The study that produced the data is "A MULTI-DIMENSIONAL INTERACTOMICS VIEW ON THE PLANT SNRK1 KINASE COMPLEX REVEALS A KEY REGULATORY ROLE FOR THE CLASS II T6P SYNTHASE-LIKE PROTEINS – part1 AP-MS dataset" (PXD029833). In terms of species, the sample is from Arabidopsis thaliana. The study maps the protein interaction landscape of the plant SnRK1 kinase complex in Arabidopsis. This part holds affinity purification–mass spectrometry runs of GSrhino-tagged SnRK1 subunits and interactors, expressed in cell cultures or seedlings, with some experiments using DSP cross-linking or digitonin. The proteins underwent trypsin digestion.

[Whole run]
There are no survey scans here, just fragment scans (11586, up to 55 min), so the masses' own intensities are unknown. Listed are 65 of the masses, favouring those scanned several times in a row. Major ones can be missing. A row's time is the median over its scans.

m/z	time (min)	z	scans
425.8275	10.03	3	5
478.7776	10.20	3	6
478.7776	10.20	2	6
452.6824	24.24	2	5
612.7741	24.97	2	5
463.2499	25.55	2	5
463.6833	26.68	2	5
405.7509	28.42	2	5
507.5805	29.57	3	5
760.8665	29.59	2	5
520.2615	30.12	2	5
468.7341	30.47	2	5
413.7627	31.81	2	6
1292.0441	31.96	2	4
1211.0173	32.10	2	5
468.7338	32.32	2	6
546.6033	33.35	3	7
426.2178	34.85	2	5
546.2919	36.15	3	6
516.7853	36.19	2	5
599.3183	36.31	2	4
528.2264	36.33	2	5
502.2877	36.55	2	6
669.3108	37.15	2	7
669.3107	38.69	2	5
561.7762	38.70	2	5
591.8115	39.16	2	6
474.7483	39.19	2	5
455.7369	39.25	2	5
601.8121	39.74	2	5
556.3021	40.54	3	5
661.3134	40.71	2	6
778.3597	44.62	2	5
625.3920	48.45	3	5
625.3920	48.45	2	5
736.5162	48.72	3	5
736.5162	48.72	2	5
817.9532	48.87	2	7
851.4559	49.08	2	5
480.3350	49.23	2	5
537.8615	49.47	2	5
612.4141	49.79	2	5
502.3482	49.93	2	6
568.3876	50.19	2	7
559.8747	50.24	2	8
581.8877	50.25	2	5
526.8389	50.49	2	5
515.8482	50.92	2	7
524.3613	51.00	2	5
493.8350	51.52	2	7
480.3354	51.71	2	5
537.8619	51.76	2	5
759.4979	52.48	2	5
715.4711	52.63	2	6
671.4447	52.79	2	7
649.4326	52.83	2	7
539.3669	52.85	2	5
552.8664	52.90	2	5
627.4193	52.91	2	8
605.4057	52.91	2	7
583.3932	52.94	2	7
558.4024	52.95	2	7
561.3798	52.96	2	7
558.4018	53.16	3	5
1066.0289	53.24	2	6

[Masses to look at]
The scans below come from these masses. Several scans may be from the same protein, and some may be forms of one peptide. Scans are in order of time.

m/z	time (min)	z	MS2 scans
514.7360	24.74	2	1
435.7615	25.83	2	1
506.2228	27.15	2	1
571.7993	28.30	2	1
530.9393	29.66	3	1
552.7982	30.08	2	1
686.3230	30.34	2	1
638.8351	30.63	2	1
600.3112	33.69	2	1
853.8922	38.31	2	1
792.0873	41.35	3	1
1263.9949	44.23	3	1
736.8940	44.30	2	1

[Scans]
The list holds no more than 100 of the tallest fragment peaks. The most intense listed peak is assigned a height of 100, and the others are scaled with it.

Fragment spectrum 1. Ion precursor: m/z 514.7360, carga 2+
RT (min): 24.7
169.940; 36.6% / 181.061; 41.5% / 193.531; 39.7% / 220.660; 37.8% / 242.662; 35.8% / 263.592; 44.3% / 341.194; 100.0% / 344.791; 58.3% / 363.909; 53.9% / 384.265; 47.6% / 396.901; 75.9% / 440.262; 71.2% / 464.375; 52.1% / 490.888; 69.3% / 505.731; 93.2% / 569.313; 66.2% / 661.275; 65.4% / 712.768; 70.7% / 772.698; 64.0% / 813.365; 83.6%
Interpreted peaks:
- y3, 341.194
- y4, 440.262
- y5, 569.313
- y7, 813.365
- p-H2O++, 505.731
Possible identities:
1. QSDEEVGHK - very strong
Protein: Eukaryotic translation initiation factor 3 subunit I (TIF3I1, Q38884)

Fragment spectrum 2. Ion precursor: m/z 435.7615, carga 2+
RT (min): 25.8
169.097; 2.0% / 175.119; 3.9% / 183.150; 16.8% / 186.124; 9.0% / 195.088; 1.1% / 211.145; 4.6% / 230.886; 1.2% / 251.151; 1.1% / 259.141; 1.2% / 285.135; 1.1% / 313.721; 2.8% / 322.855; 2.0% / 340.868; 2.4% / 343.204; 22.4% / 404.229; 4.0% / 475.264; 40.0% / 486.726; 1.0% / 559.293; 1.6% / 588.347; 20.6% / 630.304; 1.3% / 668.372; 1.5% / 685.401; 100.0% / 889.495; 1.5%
Interpreted peaks:
- y1, 175.119
- y3, 404.229
- y4, 475.264
- y5, 588.347
- y6, 685.401
- y6++, 343.204
- b2, 186.124
- y2-NH3, 259.141
- y6-NH3, 668.372
- b2-NH3, 169.097
- internal PI-CO, 183.150
- internal PI, 211.145
Possible identities:
1. GKPIAQTR - very strong
Protein: NYN domain-containing protein (At3g62460, A0A384KNX8)

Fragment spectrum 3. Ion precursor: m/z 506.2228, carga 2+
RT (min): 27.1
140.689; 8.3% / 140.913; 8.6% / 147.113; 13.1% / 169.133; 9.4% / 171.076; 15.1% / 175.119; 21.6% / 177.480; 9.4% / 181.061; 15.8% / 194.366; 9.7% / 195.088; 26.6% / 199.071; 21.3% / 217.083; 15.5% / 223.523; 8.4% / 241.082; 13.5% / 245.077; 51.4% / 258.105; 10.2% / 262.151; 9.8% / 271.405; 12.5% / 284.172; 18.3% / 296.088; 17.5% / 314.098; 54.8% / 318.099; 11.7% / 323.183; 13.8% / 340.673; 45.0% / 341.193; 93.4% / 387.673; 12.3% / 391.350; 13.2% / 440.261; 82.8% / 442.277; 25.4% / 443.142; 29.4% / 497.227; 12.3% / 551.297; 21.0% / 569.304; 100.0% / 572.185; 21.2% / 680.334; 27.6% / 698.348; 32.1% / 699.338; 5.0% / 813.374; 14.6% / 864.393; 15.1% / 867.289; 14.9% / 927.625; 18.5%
Relative to scan 1, this peptide measures about 17.03 Da lighter. Shared peaks include scan 1's y3, y4, y5 and y7.
Interpreted peaks:
- y1, 147.113
- y2, 284.172
- y3, 341.193
- y4, 440.261
- y5, 569.304
- y6, 698.348
- y7, 813.374
- b2, 199.071
- b3, 314.098
- b4, 443.142
- b5, 572.185
- y3-H2O, 323.183
- y5-H2O, 551.297
- y6-H2O, 680.334
- y6-H2O++, 340.673
- b2-H2O, 181.061
- b3-H2O, 296.088
- a2, 171.076
- internal GH, 195.088
- internal DE-CO, 217.083
- internal DE, 245.077
Possible identities:
1. (pyro)-QSDEEVGHK - very strong
Protein: Eukaryotic translation initiation factor 3 subunit I (TIF3I1, Q38884)

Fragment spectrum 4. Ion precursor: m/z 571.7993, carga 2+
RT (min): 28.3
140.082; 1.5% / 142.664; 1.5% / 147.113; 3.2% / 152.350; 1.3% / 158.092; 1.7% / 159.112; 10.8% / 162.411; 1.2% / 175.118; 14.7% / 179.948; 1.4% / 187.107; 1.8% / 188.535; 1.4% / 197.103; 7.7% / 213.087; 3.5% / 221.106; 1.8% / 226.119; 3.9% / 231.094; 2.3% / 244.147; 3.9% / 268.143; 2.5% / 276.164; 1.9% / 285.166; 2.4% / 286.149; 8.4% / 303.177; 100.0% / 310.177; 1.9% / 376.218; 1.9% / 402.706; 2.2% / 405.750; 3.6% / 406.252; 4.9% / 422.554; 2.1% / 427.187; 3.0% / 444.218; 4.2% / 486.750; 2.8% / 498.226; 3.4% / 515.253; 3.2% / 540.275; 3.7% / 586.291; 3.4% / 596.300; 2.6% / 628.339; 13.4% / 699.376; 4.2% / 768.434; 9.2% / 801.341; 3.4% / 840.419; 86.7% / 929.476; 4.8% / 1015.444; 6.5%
Interpreted peaks:
- y1, 175.118
- y2, 303.177
- y4, 515.253
- y5, 586.291
- y6, 699.376
- b4, 444.218
- b6, 628.339
- b8, 840.419
- y1-NH3, 158.092
- y2-H2O, 285.166
- y2-NH3, 286.149
- y4-NH3, 498.226
- b2-NH3, 197.103
- b4-NH3, 427.187
- b5-NH3, 540.275
- internal PD, 213.087
- internal TE, 231.094
Possible identities:
1. GRTEIAPDQR - very strong
Protein: Similarity to transcription regulator (Q9FK48)

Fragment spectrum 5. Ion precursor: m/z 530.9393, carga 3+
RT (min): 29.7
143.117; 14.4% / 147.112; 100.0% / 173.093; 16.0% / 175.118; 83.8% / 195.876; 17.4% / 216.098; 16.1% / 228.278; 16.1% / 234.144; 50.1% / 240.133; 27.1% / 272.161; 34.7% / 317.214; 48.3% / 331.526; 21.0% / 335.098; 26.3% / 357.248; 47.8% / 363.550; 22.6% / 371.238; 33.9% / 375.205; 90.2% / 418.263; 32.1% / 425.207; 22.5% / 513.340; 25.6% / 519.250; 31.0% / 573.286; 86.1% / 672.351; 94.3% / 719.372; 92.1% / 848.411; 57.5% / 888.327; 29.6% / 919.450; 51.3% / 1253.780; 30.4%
Interpreted peaks:
- y1, 147.112
- y3, 375.205
- y6, 719.372
- y7, 848.411
- y8, 919.450
- b5, 573.286
- b6, 672.351
- b2-H2O, 240.133
Possible identities:
1. KEVSEVAESEKPMK - strong
Protein: Ribosomal protein L1p/L10e family (T20N10_10, Q9LXT5)

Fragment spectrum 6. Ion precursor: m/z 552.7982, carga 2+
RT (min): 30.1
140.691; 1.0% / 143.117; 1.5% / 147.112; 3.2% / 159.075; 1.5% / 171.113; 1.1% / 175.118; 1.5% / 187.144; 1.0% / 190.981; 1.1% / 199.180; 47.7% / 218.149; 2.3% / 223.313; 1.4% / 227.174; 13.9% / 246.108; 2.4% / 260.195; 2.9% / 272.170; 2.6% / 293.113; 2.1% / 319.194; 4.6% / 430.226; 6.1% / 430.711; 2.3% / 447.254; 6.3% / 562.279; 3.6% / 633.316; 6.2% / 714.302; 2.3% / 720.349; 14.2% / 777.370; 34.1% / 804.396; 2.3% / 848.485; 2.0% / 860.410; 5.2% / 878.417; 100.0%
Interpreted peaks:
- y1, 147.112
- y2, 218.149
- y3, 319.194
- y4, 447.254
- y5, 562.279
- y6, 633.316
- y7, 720.349
- y8, 777.370
- y9, 878.417
- b2, 227.174
- y4-NH3, 430.226
- y9-H2O, 860.410
- y9-H2O++, 430.711
- a2, 199.180
- internal TG, 159.075
- internal TGS, 246.108
Possible identities:
1. LITGSADQTAK - very strong
Protein: Eukaryotic translation initiation factor 3 subunit I (TIF3I1, Q38884)

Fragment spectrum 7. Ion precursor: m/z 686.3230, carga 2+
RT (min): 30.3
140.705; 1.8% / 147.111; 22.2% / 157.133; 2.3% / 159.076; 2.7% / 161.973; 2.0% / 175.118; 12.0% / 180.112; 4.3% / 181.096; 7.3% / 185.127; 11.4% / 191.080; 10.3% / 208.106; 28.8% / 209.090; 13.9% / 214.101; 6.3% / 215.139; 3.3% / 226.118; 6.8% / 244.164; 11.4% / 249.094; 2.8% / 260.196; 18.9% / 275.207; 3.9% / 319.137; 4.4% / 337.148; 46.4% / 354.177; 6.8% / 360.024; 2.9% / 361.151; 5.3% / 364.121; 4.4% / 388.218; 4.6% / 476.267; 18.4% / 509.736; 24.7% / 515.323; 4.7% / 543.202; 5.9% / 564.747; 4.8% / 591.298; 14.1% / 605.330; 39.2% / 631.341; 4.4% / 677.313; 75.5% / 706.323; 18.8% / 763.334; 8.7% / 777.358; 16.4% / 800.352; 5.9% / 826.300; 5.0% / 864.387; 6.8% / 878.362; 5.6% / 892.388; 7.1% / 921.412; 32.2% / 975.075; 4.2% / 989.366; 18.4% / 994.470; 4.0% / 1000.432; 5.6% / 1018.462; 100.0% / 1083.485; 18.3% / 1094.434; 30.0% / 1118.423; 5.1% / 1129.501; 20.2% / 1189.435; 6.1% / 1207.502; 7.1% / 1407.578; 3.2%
Interpreted peaks:
- y1, 147.111
- y2, 260.196
- y4, 476.267
- y5, 591.298
- y6, 706.323
- y7, 777.358
- y8, 864.387
- y9, 921.412
- y10, 1018.462
- y10++, 509.736
- b2, 226.118
- b3, 354.177
- y11-NH3, 1129.501
- b2-H2O, 208.106
- b2-NH3, 209.090
- b3-NH3, 337.148
- b8-H2O, 763.334
- b9-H2O, 878.362
- b11-H2O, 1094.434
- p-H2O++, 677.313
- internal SA, 159.076
- internal PGSADD, 543.202
Possible identities:
1. QPQPGSADDSEIK - very strong
Protein: a variant or close relative of Protein ESSENTIAL FOR POTEXVIRUS ACCUMULATION 1 (EXA1, Q9FMM3)

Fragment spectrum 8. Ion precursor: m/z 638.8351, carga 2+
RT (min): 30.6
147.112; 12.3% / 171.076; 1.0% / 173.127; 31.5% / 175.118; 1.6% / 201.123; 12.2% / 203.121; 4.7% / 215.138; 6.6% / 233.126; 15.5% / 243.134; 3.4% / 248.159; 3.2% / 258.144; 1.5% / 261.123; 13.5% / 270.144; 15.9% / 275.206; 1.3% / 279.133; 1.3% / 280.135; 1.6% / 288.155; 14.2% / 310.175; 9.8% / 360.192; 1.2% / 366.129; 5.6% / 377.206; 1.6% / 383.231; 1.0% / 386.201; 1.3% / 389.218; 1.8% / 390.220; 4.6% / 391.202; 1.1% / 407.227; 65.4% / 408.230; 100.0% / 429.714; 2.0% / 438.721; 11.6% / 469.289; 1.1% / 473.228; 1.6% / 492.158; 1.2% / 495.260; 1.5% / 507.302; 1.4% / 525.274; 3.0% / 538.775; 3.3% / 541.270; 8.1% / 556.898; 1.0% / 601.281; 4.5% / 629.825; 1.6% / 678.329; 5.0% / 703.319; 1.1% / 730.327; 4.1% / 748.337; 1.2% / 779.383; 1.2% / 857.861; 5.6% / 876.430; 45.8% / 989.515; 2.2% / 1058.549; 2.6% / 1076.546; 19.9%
Interpreted peaks:
- y1, 147.112
- y4, 541.270
- y5, 678.329
- y6, 779.383
- y7, 876.430
- y7++, 438.721
- y8, 989.515
- y8++, 495.260
- y9, 1076.546
- y9++, 538.775
- b2, 201.123
- b3, 288.155
- y2-H2O, 258.144
- y3-H2O, 386.201
- y7-H2O++, 429.714
- b3-H2O, 270.144
- b4-H2O, 383.231
- a2, 173.127
- p-H2O++, 629.825
- internal PTHHQ, 601.281
- internal PTHHQE, 730.327
Possible identities:
1. SISLPTHHQEK - very strong
Protein: Similarity to transcription regulator (Q9FK48)

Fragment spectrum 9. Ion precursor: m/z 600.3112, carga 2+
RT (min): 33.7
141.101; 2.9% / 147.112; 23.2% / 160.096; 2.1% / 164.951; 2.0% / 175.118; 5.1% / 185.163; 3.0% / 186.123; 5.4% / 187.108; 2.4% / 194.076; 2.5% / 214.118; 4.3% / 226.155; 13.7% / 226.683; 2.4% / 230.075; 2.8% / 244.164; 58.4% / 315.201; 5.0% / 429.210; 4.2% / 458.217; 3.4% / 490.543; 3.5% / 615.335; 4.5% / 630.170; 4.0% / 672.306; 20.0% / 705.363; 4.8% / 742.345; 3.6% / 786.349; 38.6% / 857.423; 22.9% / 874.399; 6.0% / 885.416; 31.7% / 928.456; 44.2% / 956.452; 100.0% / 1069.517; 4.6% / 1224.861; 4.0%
Interpreted peaks:
- y1, 147.112
- y2, 244.164
- y3, 315.201
- b5, 672.306
- b6, 786.349
- b7, 885.416
- b8, 956.452
- y2-H2O, 226.155
- a2, 187.108
- a7, 857.423
- a8, 928.456
- internal NV-CO, 186.123
- internal NV, 214.118
- internal DN, 230.075
Possible identities:
1. VDRWDNVAPK - very strong
Protein: Protein ESSENTIAL FOR POTEXVIRUS ACCUMULATION 1 (EXA1, Q9FMM3)

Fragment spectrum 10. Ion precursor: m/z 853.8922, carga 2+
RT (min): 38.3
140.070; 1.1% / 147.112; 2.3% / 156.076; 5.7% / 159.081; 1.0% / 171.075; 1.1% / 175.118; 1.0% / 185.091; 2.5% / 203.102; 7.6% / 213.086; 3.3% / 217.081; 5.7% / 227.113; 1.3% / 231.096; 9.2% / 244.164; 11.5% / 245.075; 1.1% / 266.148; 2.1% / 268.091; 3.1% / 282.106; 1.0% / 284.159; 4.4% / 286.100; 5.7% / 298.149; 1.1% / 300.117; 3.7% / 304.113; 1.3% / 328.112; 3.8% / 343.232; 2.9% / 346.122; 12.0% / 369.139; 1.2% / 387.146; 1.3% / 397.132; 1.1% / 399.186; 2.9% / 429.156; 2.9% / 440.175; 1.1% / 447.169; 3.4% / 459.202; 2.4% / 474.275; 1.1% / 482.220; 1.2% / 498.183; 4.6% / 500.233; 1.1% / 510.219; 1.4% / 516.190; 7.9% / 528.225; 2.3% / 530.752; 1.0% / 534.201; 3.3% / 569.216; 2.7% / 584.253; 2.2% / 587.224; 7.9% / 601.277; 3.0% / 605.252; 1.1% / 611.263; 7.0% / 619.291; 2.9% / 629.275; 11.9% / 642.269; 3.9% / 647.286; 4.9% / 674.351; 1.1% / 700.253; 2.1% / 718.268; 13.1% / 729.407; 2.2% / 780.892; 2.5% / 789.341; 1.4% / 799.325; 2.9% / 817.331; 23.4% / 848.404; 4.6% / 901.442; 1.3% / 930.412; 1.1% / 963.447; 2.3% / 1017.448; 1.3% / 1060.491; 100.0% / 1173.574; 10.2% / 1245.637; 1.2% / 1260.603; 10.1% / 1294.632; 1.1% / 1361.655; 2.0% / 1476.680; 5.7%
Interpreted peaks:
- y1, 147.112
- y2, 244.164
- y3, 343.232
- y4, 474.275
- y6, 674.351
- y9, 963.447
- y9++, 482.220
- y10, 1060.491
- y10++, 530.752
- y11, 1173.574
- y12, 1260.603
- y13, 1361.655
- y14, 1476.680
- b2, 231.096
- b3, 346.122
- b4, 447.169
- b5, 534.201
- b6, 647.286
- b2-H2O, 213.086
- b3-H2O, 328.112
- b4-H2O, 429.156
- b5-H2O, 516.190
- b6-H2O, 629.275
- a2, 203.102
- a6, 619.291
- internal DT, 217.081
- internal ED, 245.075
- internal PDS-H2O, 282.106
- internal DTS-H2O, 286.100
- internal PDS, 300.117
- internal DTS, 304.113
- internal PDSS, 387.146
- internal PDSSAE, 587.224
Possible identities:
1. TEDTSLPDSSAEMVPK - very strong
Protein: Similarity to transcription regulator (Q9FK48)

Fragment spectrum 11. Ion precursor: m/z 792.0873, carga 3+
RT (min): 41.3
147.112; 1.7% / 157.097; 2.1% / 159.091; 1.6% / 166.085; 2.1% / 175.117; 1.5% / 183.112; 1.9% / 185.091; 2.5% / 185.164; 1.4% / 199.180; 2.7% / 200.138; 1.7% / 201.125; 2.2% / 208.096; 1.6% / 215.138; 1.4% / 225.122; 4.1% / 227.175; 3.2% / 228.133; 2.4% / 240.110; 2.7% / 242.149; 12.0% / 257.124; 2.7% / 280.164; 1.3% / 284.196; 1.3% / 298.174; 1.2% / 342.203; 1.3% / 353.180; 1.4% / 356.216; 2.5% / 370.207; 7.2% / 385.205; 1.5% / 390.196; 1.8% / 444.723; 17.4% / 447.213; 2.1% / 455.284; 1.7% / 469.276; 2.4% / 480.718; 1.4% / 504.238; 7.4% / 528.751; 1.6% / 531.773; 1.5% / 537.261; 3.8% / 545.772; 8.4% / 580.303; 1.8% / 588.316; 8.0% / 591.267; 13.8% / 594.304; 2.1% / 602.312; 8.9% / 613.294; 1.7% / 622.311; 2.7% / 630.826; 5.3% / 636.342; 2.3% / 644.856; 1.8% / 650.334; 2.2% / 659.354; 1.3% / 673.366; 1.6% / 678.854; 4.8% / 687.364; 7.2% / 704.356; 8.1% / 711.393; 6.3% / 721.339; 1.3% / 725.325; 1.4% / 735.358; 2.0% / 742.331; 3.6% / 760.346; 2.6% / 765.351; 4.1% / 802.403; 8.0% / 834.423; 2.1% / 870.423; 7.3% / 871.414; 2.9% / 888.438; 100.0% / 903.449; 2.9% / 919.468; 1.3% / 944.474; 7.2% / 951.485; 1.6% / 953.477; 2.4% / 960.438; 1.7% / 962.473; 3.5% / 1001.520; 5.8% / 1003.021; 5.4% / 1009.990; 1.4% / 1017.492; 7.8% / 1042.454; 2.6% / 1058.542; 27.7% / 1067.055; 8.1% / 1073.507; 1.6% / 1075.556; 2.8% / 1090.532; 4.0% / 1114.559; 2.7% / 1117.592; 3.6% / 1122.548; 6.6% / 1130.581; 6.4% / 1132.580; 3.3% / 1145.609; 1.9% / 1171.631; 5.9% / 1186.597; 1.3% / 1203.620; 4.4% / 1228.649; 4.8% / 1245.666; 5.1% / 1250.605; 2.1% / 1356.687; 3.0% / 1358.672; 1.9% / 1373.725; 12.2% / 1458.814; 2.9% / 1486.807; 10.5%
Interpreted peaks:
- y1, 147.112
- y3, 390.196
- y4, 447.213
- y5, 504.238
- y6, 591.267
- y7, 704.356
- y9, 888.438
- y9++, 444.723
- y10, 1001.520
- y11, 1058.542
- y12, 1171.631
- y19++, 953.477
- y20++, 1003.021
- y21++, 1067.055
- b2, 242.149
- b3, 370.207
- b4, 469.276
- b8, 919.468
- b10, 1090.532
- b10++, 545.772
- b11, 1203.620
- b11++, 602.312
- b13, 1373.725
- b13++, 687.364
- b14, 1486.807
- b22++, 1114.559
- y9-H2O, 870.423
- y9-NH3, 871.414
- y19-H2O++, 944.474
- b2-NH3, 225.122
- b3-NH3, 353.180
- b5-NH3, 580.303
- b10-NH3, 1073.507
- b10-NH3++, 537.261
- b11-NH3, 1186.597
- b12-NH3++, 650.334
- b13-NH3, 1356.687
- b13-NH3++, 678.854
- a14, 1458.814
- internal PS-CO, 157.097
- internal PS, 185.091
- internal LL-CO, 199.180
- internal QV-CO, 200.138
- internal LL, 227.175
- internal QV, 228.133
- internal QQ, 257.124
- internal IPS-H2O, 280.164
- internal LLG, 284.196
- internal IPS, 298.174
- internal PSLS, 385.205
Possible identities:
1. LQQVQQGHGNLLGIPSLSGGNEK - very strong
Protein: Similarity to transcription regulator (Q9FK48)

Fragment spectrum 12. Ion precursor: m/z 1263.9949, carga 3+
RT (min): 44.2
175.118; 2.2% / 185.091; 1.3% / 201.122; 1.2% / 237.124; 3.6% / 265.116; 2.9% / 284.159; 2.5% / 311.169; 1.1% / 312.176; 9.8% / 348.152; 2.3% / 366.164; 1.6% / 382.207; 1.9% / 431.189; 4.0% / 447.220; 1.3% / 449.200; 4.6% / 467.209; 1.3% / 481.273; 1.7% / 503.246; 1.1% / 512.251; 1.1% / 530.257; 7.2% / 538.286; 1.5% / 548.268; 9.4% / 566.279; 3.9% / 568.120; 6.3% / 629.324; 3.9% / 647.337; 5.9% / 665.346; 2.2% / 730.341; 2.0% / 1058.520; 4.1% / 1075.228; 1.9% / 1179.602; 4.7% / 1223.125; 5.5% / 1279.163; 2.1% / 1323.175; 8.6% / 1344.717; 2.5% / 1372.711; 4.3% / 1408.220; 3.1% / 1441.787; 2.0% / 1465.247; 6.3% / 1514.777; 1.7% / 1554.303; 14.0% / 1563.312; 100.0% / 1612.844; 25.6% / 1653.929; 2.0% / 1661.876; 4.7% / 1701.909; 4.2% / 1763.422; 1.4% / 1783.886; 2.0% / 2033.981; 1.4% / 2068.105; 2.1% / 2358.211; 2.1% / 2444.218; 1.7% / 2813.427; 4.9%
Interpreted peaks:
- y1, 175.118
- y2, 312.176
- y6, 730.341
- y10, 1058.520
- y18, 1783.886
- y23, 2358.211
- y23++, 1179.602
- y24++, 1223.125
- y26++, 1323.175
- y27++, 1372.711
- y28++, 1408.220
- y29++, 1465.247
- y30++, 1514.777
- y31++, 1563.312
- y32++, 1612.844
- y35++, 1763.422
- b2, 265.116
- b3, 366.164
- b4, 467.209
- b5, 566.279
- b6, 665.346
- y31-H2O++, 1554.303
- b3-H2O, 348.152
- b4-H2O, 449.200
- b5-H2O, 548.268
- b6-H2O, 647.337
- a2, 237.124
- a5, 538.286
- internal SP, 185.091
- internal TV, 201.122
- internal PVN, 311.169
- internal PVNA, 382.207
- internal PVNAV, 481.273
Possible identities:
1. TYTTVVPVNAVSLSPLLNHVVLGGGQDASAVTTTDHR - strong
Protein: Eukaryotic translation initiation factor 3 subunit I (TIF3I1, Q38884)

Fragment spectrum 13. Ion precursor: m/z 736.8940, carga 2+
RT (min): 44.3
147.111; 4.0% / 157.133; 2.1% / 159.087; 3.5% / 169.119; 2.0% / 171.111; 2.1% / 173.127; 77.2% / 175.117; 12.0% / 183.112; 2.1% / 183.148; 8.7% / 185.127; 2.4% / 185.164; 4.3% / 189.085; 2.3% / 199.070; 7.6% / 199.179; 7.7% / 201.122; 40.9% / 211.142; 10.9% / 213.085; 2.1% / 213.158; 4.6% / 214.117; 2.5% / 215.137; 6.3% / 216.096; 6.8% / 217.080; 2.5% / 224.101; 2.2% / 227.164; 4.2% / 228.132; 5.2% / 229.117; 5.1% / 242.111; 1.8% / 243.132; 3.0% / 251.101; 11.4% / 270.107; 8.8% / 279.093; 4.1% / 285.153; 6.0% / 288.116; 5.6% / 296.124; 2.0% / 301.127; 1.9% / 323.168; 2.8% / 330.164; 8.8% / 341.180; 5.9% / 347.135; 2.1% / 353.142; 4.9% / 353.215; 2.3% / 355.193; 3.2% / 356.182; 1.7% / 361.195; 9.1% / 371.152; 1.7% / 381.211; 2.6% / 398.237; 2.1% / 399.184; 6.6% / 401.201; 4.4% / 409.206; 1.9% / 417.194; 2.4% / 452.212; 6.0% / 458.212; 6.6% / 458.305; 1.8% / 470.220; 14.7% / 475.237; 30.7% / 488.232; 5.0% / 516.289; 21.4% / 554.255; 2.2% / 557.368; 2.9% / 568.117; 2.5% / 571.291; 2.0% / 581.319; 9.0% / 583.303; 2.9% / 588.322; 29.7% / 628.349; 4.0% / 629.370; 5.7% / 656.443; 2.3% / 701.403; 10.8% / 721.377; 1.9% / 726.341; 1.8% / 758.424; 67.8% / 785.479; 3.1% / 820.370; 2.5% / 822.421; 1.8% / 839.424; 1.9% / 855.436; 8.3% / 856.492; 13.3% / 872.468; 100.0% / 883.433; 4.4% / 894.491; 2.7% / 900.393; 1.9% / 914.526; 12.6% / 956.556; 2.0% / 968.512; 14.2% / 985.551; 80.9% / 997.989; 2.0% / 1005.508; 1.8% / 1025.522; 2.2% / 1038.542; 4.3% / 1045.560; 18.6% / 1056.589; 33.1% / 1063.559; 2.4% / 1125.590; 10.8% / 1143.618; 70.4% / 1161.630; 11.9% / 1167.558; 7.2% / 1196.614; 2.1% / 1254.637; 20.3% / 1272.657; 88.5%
Interpreted peaks:
- y1, 175.117
- y2, 361.195
- y3, 475.237
- y4, 588.322
- y5, 701.403
- y6, 758.424
- y7, 872.468
- y8, 985.551
- y9, 1056.589
- y10, 1143.618
- y11, 1272.657
- b2, 201.122
- b3, 330.164
- b4, 417.194
- b5, 488.232
- y3-NH3, 458.212
- y4-NH3, 571.291
- y7-NH3, 855.436
- b2-H2O, 183.112
- b4-H2O, 399.184
- b5-H2O, 470.220
- b6-H2O, 583.303
- a2, 173.127
- internal AL-CO, 157.133
- internal GL, 171.111
- internal AL, 185.127
- internal ES-CO, 189.085
- internal ES-H2O, 199.070
- internal ES, 217.080
- internal LN, 228.132
- internal VE, 229.117
- internal ESA-H2O, 270.107
- internal LNG, 285.153
- internal ESA, 288.116
- internal NW, 301.127
- internal LNGL, 398.237
- internal ESAL, 401.201
Possible identities:
1. TVESALNGLINWR - very strong
Protein: Ribosomal protein L1p/L10e family (T20N10_10, Q9LXT5)

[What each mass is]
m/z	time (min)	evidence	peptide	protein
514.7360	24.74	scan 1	QSDEEVGHK	TIF3I1
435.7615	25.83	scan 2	GKPIAQTR	NYN domain-containing protein (A0A384KNX8)
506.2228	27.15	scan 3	(pyro)-QSDEEVGHK	TIF3I1
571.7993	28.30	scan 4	GRTEIAPDQR	Similarity to transcription regulator (Q9FK48)
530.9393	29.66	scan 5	KEVSEVAESEKPMK	Ribosomal protein L1p/L10e family (Q9LXT5)
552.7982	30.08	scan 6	LITGSADQTAK	TIF3I1
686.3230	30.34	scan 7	QPQPGSADDSEIK	a variant or close relative of EXA1
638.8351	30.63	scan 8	SISLPTHHQEK	Similarity to transcription regulator (Q9FK48)
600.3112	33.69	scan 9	VDRWDNVAPK	EXA1
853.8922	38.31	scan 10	TEDTSLPDSSAEMVPK	Similarity to transcription regulator (Q9FK48)
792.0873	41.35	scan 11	LQQVQQGHGNLLGIPSLSGGNEK	Similarity to transcription regulator (Q9FK48)
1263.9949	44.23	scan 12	TYTTVVPVNAVSLSPLLNHVVLGGGQDASAVTTTDHR	TIF3I1
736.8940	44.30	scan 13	TVESALNGLINWR	Ribosomal protein L1p/L10e family (Q9LXT5)

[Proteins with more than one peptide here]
- Scans 1, 3, 6 and 12: 3 peptides of Eukaryotic translation initiation factor 3 subunit I (TIF3I1, Q38884). These scans cover residues 67-77, 185-193 and 230-266 of its 328 residues.
- Scans 4, 8, 10 and 11: 4 peptides of Similarity to transcription regulator (Q9FK48). These scans cover residues 271-297, 490-499 and 506-528 of its 889 residues.
- Scans 5 and 13: 2 peptides of Ribosomal protein L1p/L10e family (T20N10_10, Q9LXT5). These scans cover residues 28-40 and 352-365 of its 446 residues.
- Scans 7 and 9: 2 peptides of Protein ESSENTIAL FOR POTEXVIRUS ACCUMULATION 1 (EXA1, Q9FMM3) or of its close relatives.